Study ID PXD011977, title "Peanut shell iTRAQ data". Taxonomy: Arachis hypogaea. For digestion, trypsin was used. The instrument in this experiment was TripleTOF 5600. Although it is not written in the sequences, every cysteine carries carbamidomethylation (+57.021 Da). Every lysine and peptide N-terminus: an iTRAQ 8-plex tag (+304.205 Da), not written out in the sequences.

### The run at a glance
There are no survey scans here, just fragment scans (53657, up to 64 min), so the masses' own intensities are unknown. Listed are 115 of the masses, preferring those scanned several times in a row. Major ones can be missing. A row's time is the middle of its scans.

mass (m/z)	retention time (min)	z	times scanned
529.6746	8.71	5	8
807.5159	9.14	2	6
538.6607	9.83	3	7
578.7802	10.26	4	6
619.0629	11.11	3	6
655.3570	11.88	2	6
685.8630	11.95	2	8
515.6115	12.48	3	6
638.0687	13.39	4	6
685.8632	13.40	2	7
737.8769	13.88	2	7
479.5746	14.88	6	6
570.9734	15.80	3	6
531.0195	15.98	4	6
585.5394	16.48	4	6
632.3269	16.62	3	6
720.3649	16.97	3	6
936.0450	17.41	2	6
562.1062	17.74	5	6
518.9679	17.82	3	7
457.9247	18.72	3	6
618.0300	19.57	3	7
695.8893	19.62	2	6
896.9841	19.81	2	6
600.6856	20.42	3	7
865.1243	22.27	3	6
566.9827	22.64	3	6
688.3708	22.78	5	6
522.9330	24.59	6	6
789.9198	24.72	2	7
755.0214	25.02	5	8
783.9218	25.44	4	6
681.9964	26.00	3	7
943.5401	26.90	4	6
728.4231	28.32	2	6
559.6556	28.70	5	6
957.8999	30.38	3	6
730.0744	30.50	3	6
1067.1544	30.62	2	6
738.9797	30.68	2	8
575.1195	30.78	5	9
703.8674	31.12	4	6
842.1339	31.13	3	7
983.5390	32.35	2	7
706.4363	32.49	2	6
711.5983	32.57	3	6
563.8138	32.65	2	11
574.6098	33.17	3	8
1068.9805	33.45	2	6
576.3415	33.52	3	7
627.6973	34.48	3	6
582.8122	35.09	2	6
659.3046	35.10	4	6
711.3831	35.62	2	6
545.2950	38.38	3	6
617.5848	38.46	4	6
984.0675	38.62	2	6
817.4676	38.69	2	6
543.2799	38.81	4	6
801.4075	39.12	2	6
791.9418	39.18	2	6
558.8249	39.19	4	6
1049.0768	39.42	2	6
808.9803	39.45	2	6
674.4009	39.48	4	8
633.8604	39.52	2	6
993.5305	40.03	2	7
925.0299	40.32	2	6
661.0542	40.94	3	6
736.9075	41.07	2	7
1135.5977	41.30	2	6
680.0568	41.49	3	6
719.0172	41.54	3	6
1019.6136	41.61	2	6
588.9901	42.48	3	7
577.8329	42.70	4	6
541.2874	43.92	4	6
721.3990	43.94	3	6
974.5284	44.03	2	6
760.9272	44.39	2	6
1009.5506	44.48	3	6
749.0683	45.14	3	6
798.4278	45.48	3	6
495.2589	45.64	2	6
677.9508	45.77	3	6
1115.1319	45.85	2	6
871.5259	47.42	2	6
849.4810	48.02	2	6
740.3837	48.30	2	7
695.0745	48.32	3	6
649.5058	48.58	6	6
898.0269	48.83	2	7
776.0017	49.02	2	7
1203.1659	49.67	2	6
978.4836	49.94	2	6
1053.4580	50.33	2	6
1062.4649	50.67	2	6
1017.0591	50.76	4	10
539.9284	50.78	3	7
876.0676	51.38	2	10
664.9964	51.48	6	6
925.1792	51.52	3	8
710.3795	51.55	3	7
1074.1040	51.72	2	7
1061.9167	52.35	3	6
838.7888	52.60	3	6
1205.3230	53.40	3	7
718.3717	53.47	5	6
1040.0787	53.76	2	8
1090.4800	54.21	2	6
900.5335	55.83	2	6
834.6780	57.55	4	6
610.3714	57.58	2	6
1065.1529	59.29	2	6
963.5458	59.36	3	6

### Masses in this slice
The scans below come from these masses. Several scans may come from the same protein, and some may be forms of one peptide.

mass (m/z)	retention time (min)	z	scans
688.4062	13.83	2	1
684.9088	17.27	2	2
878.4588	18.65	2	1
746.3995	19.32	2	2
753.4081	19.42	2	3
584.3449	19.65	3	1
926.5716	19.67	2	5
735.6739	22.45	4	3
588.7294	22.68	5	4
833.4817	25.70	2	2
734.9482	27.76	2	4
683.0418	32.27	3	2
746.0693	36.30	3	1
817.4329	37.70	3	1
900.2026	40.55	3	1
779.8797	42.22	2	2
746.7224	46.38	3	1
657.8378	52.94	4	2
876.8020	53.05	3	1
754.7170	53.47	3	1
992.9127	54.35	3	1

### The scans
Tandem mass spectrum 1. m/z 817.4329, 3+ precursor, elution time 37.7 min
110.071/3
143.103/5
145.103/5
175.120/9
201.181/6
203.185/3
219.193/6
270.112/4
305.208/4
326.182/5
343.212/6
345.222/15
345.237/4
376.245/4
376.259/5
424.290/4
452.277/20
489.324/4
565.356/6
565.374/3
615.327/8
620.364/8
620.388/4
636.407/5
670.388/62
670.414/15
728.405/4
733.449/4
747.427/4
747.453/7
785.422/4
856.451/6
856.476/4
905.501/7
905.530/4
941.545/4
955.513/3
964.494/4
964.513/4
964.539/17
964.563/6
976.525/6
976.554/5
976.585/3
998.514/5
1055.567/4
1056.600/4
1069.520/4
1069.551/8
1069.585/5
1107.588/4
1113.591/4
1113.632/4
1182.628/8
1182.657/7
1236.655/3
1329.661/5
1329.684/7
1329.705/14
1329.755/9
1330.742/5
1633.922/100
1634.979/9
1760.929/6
Top candidate: AIMIGDAMETGTVQINSAPAR [high]
Source protein: NADP-dependent glyceraldehyde-3-phosphate dehydrogenase (Ahy_B01g055207, A0A445AVK1)
Matched peaks:
175.120  y1
615.327  y6
620.364  b3
905.501  b6
343.212  y3
326.182  y3-NH3
976.554  b7
856.476  y8
1107.588  b8
1056.600  y10
728.405  y7
489.324  b2
733.449  b4
1113.591  y11
376.245  b1
955.513  y9

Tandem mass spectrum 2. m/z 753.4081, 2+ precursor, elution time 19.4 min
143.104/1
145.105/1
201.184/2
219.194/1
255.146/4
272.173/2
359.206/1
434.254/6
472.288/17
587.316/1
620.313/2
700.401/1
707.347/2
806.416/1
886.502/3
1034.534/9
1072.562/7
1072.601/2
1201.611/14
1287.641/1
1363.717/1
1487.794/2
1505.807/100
Top candidate: EGESVLDLSPR [high]
Source protein: Malic enzyme (Ahy_A05g023259, A0A445D2W2)
Matched peaks:
1505.807  prec
472.288  y4
1034.534  b7
1072.562  y10
434.254  b1
255.146  y2-NH3
886.502  y8
272.173  y2
620.313  b3
707.347  b4
587.316  y5
806.416  b5
359.206  y3
700.401  y6

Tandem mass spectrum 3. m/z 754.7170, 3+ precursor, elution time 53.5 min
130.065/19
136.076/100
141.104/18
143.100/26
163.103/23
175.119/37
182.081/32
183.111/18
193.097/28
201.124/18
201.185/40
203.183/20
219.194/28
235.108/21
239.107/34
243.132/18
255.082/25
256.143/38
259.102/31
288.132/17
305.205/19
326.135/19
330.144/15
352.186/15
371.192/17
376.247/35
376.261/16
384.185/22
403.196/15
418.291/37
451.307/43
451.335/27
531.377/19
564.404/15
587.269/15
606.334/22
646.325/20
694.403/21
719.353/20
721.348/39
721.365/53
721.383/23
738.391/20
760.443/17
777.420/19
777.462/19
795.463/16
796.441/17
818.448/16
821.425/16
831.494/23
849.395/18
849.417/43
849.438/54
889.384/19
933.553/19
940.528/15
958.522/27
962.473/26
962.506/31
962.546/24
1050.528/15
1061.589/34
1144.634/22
Top candidate: ATEDQLVTPWSFSVASGY [high]
Source protein: Malic enzyme (Ahy_A05g023259, A0A445D2W2)
Matched peaks:
136.076  immonium Y
721.365  b4
849.417  b5
376.247  b1
239.107  y2
1061.589  b7
182.081  y1
962.506  b6
1144.634  b8-H2O
606.334  b3
326.135  y3
821.425  a5

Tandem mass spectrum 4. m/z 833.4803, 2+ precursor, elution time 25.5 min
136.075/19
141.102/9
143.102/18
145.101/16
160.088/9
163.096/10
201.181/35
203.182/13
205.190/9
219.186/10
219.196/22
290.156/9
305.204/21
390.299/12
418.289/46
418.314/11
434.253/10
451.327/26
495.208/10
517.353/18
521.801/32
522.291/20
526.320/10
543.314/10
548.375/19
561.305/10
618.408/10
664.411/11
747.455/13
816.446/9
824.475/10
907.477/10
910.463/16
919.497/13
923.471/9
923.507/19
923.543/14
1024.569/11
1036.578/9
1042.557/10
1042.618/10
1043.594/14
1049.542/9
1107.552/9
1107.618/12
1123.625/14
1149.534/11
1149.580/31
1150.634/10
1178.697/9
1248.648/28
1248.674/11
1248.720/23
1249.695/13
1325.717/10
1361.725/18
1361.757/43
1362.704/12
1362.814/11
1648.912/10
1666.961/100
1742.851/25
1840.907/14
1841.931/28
Top candidate: LVTEYNVPASLR [high]
Source protein: HECT-type E3 ubiquitin transferase (Ahy_B03g062033, A0A444ZT46)
Matched peaks:
418.289  b1
1149.580  y10
1248.648  y11
136.075  immonium Y
1361.725  b10-NH3
517.353  b2
1123.625  b7
919.497  y8
747.455  b4
390.299  a1
1024.569  b6
824.475  prec-H2O++
618.408  b3
543.314  y5

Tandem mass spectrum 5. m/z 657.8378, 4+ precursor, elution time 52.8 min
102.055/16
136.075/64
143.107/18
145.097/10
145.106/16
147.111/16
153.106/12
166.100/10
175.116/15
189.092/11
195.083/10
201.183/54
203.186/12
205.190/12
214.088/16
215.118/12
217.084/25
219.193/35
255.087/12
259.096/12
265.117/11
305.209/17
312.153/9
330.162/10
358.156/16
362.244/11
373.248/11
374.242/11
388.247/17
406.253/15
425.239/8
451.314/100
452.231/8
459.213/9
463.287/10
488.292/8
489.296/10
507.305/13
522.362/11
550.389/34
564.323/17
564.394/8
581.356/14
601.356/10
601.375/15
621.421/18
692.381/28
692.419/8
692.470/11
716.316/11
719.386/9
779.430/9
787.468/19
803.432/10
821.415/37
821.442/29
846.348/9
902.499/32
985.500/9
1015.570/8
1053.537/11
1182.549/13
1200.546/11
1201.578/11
Top candidate: TTGQEYSELLSEFM[Oxidation]AAVK [high]
Source protein: a variant or close relative of Malic enzyme (Ahy_A05g023259, A0A445D2W2)
Matched peaks:
451.314  y1
136.075  immonium Y
550.389  y2
821.442  b5
692.381  b4
621.421  y3
564.323  b3
305.209  whole tag
102.055  immonium E
406.253  b1
507.305  b2
1182.549  b8-H2O
692.470  y4
1200.546  b8
330.162  internal-SEL
489.296  b2-H2O
803.432  b5-H2O
779.430  y11++
312.153  internal-SEL-H2O

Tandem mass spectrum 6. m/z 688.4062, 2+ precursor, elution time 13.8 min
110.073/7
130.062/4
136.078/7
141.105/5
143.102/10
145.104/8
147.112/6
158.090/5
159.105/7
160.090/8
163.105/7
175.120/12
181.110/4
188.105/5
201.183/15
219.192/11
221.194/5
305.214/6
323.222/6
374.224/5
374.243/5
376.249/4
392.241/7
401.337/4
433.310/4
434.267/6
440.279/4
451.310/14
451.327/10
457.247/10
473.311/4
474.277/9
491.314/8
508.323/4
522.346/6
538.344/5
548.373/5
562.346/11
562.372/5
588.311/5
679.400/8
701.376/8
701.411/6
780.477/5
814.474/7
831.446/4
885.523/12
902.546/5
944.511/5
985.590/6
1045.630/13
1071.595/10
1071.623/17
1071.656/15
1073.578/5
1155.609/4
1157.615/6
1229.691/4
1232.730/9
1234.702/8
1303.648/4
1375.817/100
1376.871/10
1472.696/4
Top candidate: SVAIINPTTR [high]
Source protein: NADP-dependent glyceraldehyde-3-phosphate dehydrogenase (Ahy_B01g055207, A0A445AVK1)
Matched peaks:
1375.817  prec
885.523  y8
175.120  y1
562.346  b3
457.247  y4-NH3
491.314  b2
679.400  prec-H2O++
814.474  y7
392.241  b1
305.214  whole tag
902.546  b6
158.090  y1-NH3
588.311  y5
473.311  b2-H2O

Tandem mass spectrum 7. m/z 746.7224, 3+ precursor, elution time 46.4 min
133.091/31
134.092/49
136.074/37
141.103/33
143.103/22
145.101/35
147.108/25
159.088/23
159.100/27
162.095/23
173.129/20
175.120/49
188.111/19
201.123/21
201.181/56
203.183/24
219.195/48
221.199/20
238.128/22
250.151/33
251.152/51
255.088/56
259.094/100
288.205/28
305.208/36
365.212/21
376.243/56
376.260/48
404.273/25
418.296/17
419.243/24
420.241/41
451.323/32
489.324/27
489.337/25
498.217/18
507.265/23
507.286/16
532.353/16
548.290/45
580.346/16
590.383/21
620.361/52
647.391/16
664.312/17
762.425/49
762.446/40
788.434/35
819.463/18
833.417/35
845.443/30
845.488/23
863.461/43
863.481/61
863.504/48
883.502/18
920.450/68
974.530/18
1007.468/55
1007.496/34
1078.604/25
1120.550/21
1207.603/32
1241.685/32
Top candidate: ALTGDTPASLSSGLDELMR [high]
Source protein: HECT-type E3 ubiquitin transferase (Ahy_B03g062033, A0A444ZT46)
Matched peaks:
920.450  y8
863.481  b6
376.243  b1
175.120  y1
762.425  b5
548.290  y4
833.417  y7
1007.496  y9
1207.603  y11
489.337  b2
419.243  y3
1120.550  y10
590.383  b3
647.391  b4

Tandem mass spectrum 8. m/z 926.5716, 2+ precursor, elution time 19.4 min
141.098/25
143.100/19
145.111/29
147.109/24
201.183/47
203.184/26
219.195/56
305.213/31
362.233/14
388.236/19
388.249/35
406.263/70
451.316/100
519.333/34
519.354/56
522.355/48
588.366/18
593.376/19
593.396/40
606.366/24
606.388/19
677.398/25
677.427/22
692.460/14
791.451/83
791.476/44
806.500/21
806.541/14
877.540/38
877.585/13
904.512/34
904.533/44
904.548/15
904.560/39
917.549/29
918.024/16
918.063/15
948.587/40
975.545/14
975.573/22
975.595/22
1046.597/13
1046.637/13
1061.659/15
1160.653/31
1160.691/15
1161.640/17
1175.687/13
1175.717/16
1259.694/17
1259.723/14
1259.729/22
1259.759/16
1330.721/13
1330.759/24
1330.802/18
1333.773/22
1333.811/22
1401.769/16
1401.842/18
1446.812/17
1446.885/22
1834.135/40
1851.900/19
Top candidate: TISANIAANVAAK [high]
Source protein: Malic enzyme (Ahy_A05g023259, A0A445D2W2)
Matched peaks:
451.316  y1
791.451  b5
406.263  b1
519.354  b2
522.355  y2
904.533  b6
948.587  y7
593.396  y3
877.540  y6
1160.653  b9
305.213  whole tag
917.549  prec-H2O++
606.366  b3
1330.759  b11
1259.729  b10
975.573  b7
1333.773  y11
1446.885  y12
806.500  y5
588.366  y9++
1175.717  y9
1061.659  y8
918.063  prec-NH3++
692.460  y4
1046.597  b8

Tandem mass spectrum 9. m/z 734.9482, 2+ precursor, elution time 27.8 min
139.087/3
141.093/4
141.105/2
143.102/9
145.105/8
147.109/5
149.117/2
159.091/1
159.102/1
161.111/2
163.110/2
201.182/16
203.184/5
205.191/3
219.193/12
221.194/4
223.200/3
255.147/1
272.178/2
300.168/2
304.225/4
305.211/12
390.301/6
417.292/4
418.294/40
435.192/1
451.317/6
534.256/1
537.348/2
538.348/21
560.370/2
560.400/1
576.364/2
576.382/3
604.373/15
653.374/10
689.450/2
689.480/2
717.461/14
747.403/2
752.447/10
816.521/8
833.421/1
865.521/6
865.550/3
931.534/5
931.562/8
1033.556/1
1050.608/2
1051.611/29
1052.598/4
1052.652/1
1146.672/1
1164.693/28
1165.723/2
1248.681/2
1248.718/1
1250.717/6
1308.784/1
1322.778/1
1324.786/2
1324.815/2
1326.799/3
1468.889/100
Top candidate: IWLVDSK [high]
Source protein: Malic enzyme (Ahy_A05g023259, A0A445D2W2)
Matched peaks:
1468.889  prec
418.294  b1
1051.611  y6
538.348  y2
604.373  b2
717.461  b3
305.211  whole tag
752.447  y4
653.374  y3
931.562  b5
816.521  b4
451.317  y1
865.521  y5
390.301  a1
576.382  a2
159.091  immonium W

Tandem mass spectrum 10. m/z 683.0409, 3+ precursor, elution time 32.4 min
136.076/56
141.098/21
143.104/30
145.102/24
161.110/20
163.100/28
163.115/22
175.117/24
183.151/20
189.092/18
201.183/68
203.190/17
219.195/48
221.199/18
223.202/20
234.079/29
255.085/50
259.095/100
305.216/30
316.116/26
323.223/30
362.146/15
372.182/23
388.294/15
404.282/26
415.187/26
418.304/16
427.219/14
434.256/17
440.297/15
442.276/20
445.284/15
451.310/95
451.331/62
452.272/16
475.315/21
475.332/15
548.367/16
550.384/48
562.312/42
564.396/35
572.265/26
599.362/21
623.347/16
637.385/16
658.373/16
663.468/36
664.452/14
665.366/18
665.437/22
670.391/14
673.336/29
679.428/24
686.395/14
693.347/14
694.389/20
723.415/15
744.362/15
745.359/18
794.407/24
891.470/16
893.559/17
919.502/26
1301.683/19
Top candidate: VAILTVSDTVATGAGPDR [fairly high]
Source protein: Molybdopterin biosynthesis protein CNX1 (Ahy_A07g031584, A0A445C4E8)
Matched peaks:
673.336  y7
404.282  b1
175.117  y1
475.315  b2
744.362  y8

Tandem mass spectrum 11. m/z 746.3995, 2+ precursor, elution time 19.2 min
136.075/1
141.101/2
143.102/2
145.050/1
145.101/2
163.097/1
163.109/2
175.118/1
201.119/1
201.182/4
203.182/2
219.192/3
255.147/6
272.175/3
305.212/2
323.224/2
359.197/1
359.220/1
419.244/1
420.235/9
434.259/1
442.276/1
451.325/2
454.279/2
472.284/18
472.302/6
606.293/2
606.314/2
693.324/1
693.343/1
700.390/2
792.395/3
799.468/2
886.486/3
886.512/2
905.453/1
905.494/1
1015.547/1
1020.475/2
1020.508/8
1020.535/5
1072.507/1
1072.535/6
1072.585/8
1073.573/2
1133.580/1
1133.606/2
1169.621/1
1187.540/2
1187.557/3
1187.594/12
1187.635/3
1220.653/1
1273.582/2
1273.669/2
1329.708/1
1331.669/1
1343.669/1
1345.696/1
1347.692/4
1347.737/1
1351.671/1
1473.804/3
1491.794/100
Top candidate: DGESVLDLSPR [high]
Source protein: a variant or close relative of Malic enzyme (Ahy_A05g023259, A0A445D2W2)
Matched peaks:
1491.794  prec
472.284  y4
420.235  b1
1020.508  b7
255.147  y2-NH3
272.175  y2
792.395  b5
305.212  whole tag
886.512  y8
700.390  y6
1133.606  b8
606.293  b3
799.468  y7
454.279  y4-H2O
905.494  b6
175.118  y1
359.197  y3
1015.547  y9
1220.653  b9
693.343  b4

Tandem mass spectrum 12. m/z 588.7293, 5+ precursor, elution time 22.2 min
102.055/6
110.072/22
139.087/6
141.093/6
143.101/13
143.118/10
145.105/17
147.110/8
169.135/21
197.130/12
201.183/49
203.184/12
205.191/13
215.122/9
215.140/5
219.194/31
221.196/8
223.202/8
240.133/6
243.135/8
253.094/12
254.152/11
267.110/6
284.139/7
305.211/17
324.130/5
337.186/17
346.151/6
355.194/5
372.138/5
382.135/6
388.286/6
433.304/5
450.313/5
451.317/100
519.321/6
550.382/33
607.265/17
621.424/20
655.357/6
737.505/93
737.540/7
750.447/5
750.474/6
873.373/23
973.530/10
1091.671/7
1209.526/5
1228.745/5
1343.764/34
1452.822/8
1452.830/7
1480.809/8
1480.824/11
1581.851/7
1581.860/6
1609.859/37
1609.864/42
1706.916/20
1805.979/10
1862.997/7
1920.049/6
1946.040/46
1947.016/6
Top candidate: KPWAHDHEPVGTLLEAVK [high]
Source protein: Malic enzyme (Ahy_A05g023259, A0A445D2W2)
Matched peaks:
451.317  y1
737.505  b1
1946.040  b12-H2O
1609.864  b8
1343.764  b6
550.382  y2
110.072  immonium H
621.424  y3
1706.916  b9
305.211  whole tag
607.265  internal-PWAHD
253.094  internal-HD
1480.824  b7
973.530  b12-H2O++
1805.979  b10
243.135  internal-LE
1091.671  b4
1452.830  a7
284.139  internal-PW
1862.997  b11
382.135  internal-DHE
750.474  y4
1581.860  a8
1920.049  y15
1947.016  b12-NH3
267.110  internal-HE
655.357  b12+++
102.055  immonium E
433.304  y1-H2O
355.194  internal-PVGT
215.140  internal-TL
1228.745  b5
324.130  internal-AHD

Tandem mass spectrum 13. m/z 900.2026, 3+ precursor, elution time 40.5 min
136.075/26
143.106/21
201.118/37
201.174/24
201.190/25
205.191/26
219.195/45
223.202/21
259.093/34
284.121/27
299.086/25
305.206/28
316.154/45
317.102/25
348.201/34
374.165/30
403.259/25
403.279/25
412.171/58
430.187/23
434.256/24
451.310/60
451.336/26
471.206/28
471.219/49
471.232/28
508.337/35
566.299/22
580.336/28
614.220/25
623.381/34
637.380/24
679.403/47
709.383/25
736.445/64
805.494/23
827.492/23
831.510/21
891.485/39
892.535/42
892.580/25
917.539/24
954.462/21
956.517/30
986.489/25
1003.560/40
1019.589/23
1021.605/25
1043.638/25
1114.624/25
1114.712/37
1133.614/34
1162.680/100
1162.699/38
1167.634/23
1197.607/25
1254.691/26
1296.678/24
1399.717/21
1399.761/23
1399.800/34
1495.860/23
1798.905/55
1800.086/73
Top candidate: VLAQDVLAPDPLPPYPASVK [low]
Source protein: Molybdopterin biosynthesis protein CNX1 (Ahy_A07g031584, A0A445C4E8), if the peptide is right
Matched peaks:
1162.680  y8
451.310  y1
136.075  immonium Y
403.259  y5++
1043.638  b7
805.494  y5

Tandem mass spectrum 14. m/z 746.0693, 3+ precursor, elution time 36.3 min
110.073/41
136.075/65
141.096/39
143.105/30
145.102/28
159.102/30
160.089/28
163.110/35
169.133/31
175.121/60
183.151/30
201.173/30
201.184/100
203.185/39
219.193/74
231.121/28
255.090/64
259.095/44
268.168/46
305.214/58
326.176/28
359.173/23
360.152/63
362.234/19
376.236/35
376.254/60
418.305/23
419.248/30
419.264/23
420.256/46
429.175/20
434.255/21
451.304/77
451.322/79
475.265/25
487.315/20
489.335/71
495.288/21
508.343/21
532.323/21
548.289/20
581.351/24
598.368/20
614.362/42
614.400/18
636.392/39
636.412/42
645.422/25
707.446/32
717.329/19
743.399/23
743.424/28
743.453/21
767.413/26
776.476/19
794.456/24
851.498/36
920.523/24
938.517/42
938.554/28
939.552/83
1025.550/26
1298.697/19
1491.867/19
Top candidate: AIFASGSPFDPVEYK [high]
Source protein: a variant or close relative of Malic enzyme (Ahy_A05g023259, A0A445D2W2)
Matched peaks:
939.552  y5
451.322  y1
489.335  b2
136.075  immonium Y
376.254  b1
305.214  whole tag
636.412  b3
938.517  b7
851.498  b6
707.446  b4
326.176  internal-PVE
743.424  y3
920.523  b7-H2O
794.456  b5
1298.697  y8
776.476  b5-H2O

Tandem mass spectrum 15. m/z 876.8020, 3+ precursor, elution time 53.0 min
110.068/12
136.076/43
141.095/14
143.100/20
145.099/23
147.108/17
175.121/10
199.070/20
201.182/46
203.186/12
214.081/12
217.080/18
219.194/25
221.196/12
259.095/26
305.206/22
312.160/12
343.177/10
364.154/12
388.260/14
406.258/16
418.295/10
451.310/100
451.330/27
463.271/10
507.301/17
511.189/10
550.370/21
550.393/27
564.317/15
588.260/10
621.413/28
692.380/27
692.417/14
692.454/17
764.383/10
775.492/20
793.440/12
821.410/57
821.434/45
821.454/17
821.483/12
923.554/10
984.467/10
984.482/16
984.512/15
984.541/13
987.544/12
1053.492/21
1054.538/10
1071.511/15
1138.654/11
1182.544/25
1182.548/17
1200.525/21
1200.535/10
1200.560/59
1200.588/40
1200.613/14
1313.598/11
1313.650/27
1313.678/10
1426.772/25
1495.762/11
Same neutral mass as scan 5, at another charge and at about the same time. Recurring here: that scan's b3, b4, b5, b8, y1, y2, y3 and y4.
Top candidate: TTGQEYSELLSEFM[Oxidation]AAVK [high]
Source protein: a variant or close relative of Malic enzyme (Ahy_A05g023259, A0A445D2W2)
Matched peaks:
451.310  y1
1200.560  b8
821.434  b5
136.076  immonium Y
621.413  y3
550.393  y2
692.380  b4
1313.650  b9
1053.492  b7-H2O
775.492  y5-CH4SO
507.301  b2
692.454  y4
1182.548  b8-H2O
406.258  b1
984.482  b6
1071.511  b7
564.317  b3
1495.762  b11-H2O

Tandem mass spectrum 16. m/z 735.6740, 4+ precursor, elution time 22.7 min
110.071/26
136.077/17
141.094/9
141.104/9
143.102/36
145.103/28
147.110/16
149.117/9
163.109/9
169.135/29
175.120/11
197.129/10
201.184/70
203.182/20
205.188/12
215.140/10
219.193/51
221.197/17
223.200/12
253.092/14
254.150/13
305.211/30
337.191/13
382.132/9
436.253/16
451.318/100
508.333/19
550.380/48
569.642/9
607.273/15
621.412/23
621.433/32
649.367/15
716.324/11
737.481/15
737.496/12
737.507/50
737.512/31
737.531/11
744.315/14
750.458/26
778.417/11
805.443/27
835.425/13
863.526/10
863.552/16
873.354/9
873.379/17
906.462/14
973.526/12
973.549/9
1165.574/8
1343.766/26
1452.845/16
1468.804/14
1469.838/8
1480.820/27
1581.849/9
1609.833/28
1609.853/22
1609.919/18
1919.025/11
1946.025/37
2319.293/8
Same neutral mass as scan 12, in a different charge state and at about the same time. Recurring here: that scan's b1, b6, b7, b8, y1, y2, y3 and y4.
Top candidate: KPWAHDHEPVGTLLEAVK [high]
Source protein: Malic enzyme (Ahy_A05g023259, A0A445D2W2)
Matched peaks:
451.318  y1
550.380  y2
1946.025  b12-H2O
621.433  y3
737.512  b1
305.211  whole tag
805.443  b8++
1480.820  b7
750.458  y4
110.071  immonium H
1343.766  b6
1609.853  b8
863.552  y5
744.315  internal-PWAHDH
254.150  internal-PVG
973.526  b12-H2O++
569.642  b9+++
382.132  internal-DHE
2319.293  b15

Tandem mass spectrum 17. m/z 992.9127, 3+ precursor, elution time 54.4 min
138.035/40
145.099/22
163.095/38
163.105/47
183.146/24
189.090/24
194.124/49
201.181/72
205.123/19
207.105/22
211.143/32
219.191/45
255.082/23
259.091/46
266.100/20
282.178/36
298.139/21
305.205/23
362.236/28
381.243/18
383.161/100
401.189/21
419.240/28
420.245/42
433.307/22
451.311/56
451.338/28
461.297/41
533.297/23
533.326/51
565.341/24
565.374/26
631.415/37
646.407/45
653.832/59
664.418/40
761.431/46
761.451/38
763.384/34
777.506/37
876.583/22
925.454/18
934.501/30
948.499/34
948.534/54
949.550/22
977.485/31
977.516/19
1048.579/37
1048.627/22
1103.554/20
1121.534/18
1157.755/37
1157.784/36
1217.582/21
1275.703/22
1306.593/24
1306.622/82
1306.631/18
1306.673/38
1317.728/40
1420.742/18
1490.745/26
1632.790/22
Top candidate: DILDTDGSNALAISEPLAVLVNK [high]
Source protein: C-terminal processing peptidase (Ahy_B09g098322, A0A444XR21)
Matched peaks:
451.311  y1
533.326  b2
761.431  b4
646.407  b3
420.245  b1
664.418  y3
1157.755  y8
777.506  y4
1490.745  b12
433.307  y1-H2O
876.583  y5
1217.582  b9-H2O
1103.554  b8-H2O
977.516  b6
1306.631  b10

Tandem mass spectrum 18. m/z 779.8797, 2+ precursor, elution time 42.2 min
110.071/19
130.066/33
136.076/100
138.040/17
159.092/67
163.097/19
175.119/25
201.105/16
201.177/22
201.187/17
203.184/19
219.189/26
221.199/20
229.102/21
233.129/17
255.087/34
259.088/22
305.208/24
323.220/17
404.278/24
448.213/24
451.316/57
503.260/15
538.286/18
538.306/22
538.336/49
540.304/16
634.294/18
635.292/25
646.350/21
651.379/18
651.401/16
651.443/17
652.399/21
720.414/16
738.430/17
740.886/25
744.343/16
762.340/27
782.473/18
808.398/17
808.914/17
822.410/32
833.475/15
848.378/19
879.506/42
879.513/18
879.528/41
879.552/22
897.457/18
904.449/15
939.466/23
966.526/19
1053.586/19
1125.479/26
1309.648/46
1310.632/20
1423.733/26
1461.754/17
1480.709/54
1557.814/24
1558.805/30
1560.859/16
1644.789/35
Top candidate: EEAYQWSEGR [low]
Source protein: Malic enzyme (Ahy_A05g023259, A0A445D2W2), if the peptide is right
Matched peaks:
136.076  immonium Y
159.092  immonium W
762.340  y6
1125.479  y9
175.119  y1
448.213  y4
634.294  y5
744.343  y6-H2O

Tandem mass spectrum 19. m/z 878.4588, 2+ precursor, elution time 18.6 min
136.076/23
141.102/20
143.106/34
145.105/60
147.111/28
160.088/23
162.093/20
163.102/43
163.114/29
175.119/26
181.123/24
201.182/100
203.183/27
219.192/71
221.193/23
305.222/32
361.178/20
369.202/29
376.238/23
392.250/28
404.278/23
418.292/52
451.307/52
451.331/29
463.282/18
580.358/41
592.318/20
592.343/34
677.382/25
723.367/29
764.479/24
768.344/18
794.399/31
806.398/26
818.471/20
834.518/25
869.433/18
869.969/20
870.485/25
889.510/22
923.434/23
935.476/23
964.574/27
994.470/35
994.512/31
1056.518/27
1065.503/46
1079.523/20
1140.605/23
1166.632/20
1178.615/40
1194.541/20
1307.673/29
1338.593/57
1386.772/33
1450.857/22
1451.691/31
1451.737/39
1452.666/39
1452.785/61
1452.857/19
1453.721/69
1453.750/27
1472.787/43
Top candidate: IGSGSDEELNQFR [fairly high]
Source protein: U3 small nucleolar RNA-associated protein 15 C-terminal domain-containing protein (Ahy_A02g005123, A0A445E629)
Matched peaks:
1338.593  y12
418.292  b1
175.119  y1
677.382  y5
935.476  y7
1079.523  b8
1194.541  y10
869.433  prec-H2O++

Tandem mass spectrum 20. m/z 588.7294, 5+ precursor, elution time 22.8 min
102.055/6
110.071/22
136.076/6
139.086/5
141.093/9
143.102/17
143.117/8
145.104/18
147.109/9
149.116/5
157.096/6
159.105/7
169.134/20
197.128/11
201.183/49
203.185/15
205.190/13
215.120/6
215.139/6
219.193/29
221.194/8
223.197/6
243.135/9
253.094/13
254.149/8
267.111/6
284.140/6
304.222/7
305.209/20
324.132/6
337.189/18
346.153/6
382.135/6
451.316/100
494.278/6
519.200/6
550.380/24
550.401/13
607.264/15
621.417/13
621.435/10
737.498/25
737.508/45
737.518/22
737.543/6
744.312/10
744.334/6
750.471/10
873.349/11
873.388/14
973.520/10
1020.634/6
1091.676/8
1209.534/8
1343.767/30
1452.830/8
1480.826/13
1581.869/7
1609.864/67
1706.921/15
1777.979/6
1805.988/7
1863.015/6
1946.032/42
The same precursor as scan 12. Recurring here: scan 12's b8, b9, b10, b11, y1, y2, y3 and y4.
Top candidate: KPWAHDHEPVGTLLEAVK [high]
Source protein: Malic enzyme (Ahy_A05g023259, A0A445D2W2)
Matched peaks:
451.316  y1
1609.864  b8
737.508  b1
1946.032  b12-H2O
1343.767  b6
550.380  y2
110.071  immonium H
169.134  internal-PV-CO
305.209  whole tag
1706.921  b9
607.264  internal-PWAHD
253.094  internal-HD
621.417  y3
1480.826  b7
197.128  internal-PV
973.520  b12-H2O++
750.471  y4
243.135  internal-LE
1452.830  a7
1091.676  b4
254.149  internal-PVG
1805.988  b10
1581.869  a8
382.135  internal-DHE
157.096  internal-VG
494.278  b7+++
102.055  immonium E
284.140  internal-PW
1863.015  b11
1777.979  a10
1020.634  b3
215.139  internal-TL

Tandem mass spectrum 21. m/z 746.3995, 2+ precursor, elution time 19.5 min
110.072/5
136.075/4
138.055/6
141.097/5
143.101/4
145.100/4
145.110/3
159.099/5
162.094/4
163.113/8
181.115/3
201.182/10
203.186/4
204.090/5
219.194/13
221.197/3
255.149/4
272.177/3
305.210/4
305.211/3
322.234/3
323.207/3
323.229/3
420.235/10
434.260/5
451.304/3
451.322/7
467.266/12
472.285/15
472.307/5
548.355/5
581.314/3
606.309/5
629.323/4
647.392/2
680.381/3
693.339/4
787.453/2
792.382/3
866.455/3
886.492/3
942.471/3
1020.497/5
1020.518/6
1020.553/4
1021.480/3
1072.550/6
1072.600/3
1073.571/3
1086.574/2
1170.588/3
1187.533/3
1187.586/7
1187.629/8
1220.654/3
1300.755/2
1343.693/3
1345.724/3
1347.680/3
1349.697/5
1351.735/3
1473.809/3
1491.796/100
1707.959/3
Same precursor as scan 11 and at about the same time. Recurring here: scan 11's b1, b4, b7, b9, y4 and y8.
Top candidate: DGESVLDLSPR [fairly high]
Source protein: a variant or close relative of Malic enzyme (Ahy_A05g023259, A0A445D2W2)
Matched peaks:
1491.796  prec
472.285  y4
420.235  b1
1072.550  y10
1020.518  b7
606.309  b3
255.149  y2-NH3
693.339  b4
886.492  y8
305.211  whole tag
1220.654  b9

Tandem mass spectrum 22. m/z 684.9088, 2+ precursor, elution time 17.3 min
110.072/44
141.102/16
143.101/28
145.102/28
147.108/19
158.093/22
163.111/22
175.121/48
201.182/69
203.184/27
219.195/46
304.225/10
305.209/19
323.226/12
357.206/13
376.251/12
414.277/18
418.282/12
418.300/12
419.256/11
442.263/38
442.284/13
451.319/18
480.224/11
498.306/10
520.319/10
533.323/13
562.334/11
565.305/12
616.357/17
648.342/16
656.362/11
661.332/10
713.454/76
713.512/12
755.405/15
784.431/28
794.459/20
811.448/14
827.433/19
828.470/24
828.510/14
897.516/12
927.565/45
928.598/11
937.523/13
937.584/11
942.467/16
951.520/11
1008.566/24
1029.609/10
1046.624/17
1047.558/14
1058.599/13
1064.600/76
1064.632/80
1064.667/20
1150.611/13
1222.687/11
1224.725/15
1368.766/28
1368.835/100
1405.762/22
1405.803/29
Top candidate: HVDGALLALR [high]
Source protein: RRM domain-containing protein (Ahy_A03g014797, A0A445DYM4)
Matched peaks:
1368.835  prec
713.454  y7
175.121  y1
927.565  y9
110.072  immonium H
442.263  b1
784.431  b5
158.093  y1-NH3
414.277  a1
828.510  y8
897.516  b6
656.362  b3

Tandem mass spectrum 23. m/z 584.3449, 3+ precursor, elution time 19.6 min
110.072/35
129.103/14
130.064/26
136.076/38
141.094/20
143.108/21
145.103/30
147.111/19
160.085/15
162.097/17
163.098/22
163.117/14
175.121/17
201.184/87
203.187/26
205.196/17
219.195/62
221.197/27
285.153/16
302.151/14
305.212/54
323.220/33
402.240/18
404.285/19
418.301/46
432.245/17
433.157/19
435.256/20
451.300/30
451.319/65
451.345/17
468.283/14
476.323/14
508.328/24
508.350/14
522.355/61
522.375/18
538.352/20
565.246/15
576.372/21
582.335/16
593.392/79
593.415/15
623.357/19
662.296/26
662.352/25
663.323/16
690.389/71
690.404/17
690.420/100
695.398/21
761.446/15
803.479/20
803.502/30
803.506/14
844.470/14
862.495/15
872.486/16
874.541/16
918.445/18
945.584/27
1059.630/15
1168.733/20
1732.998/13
Compared with scan 8, this peptide measures about 101.12 Da lighter. Shared peaks include that scan's y1, y2 and y3.
Top candidate: ISANIAANVAAK [high]
Source protein: Malic enzyme (Ahy_A05g023259, A0A445D2W2)
Matched peaks:
593.392  y3
451.319  y1
522.355  y2
418.301  b1
803.502  b5
945.584  b7
576.372  b3
690.404  b4
874.541  b6
1059.630  b8

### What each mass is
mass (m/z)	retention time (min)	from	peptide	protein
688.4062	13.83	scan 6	SVAIINPTTR	NADP-dependent glyceraldehyde-3-phosphate dehydrogenase (A0A445AVK1)
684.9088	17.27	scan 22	HVDGALLALR	RRM domain-containing protein (A0A445DYM4)
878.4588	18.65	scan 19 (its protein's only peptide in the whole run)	IGSGSDEELNQFR	U3 small nucleolar RNA-associated protein 15 C-terminal domain-containing protein (A0A445E629) (rests on one peptide)
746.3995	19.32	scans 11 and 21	DGESVLDLSPR	a variant or close relative of Malic enzyme (A0A445D2W2)
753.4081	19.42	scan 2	EGESVLDLSPR	Malic enzyme (A0A445D2W2)
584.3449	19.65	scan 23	ISANIAANVAAK	Malic enzyme (A0A445D2W2)
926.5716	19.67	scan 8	TISANIAANVAAK	Malic enzyme (A0A445D2W2)
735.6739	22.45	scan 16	KPWAHDHEPVGTLLEAVK	Malic enzyme (A0A445D2W2)
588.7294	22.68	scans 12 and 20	KPWAHDHEPVGTLLEAVK	Malic enzyme (A0A445D2W2)
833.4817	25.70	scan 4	LVTEYNVPASLR	HECT-type E3 ubiquitin transferase (A0A444ZT46)
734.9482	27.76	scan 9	IWLVDSK	Malic enzyme (A0A445D2W2)
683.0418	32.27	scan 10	VAILTVSDTVATGAGPDR	Molybdopterin biosynthesis protein CNX1 (A0A445C4E8)
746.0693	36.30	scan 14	AIFASGSPFDPVEYK	a variant or close relative of Malic enzyme (A0A445D2W2)
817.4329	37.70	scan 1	AIMIGDAMETGTVQINSAPAR	NADP-dependent glyceraldehyde-3-phosphate dehydrogenase (A0A445AVK1)
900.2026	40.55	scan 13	VLAQDVLAPDPLPPYPASVK (uncertain)	Molybdopterin biosynthesis protein CNX1 (A0A445C4E8), if the peptide is right
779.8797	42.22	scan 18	EEAYQWSEGR (uncertain)	Malic enzyme (A0A445D2W2), if the peptide is right
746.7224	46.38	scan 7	ALTGDTPASLSSGLDELMR	HECT-type E3 ubiquitin transferase (A0A444ZT46)
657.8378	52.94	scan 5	TTGQEYSELLSEFM[Oxidation]AAVK	a variant or close relative of Malic enzyme (A0A445D2W2)
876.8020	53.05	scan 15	TTGQEYSELLSEFM[Oxidation]AAVK	a variant or close relative of Malic enzyme (A0A445D2W2)
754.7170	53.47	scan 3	ATEDQLVTPWSFSVASGY	Malic enzyme (A0A445D2W2)
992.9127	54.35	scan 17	DILDTDGSNALAISEPLAVLVNK	C-terminal processing peptidase (A0A444XR21)

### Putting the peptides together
- Scans 1 and 6: 2 peptides of NADP-dependent glyceraldehyde-3-phosphate dehydrogenase (Ahy_B01g055207, A0A445AVK1). These scans cover residues 32-41 and 431-451 of its 496 residues.
- Scans 2, 3, 5, 8, 9, 11, 12, 14, 15, 16, 20, 21 and 23: 9 peptides of Malic enzyme (Ahy_A05g023259, A0A445D2W2) or of its close relatives. Scan 18 may belong here too.
- Scans 4 and 7: 2 peptides of HECT-type E3 ubiquitin transferase (Ahy_B03g062033, A0A444ZT46). These scans cover residues 240-251 and 645-663 of its 3776 residues.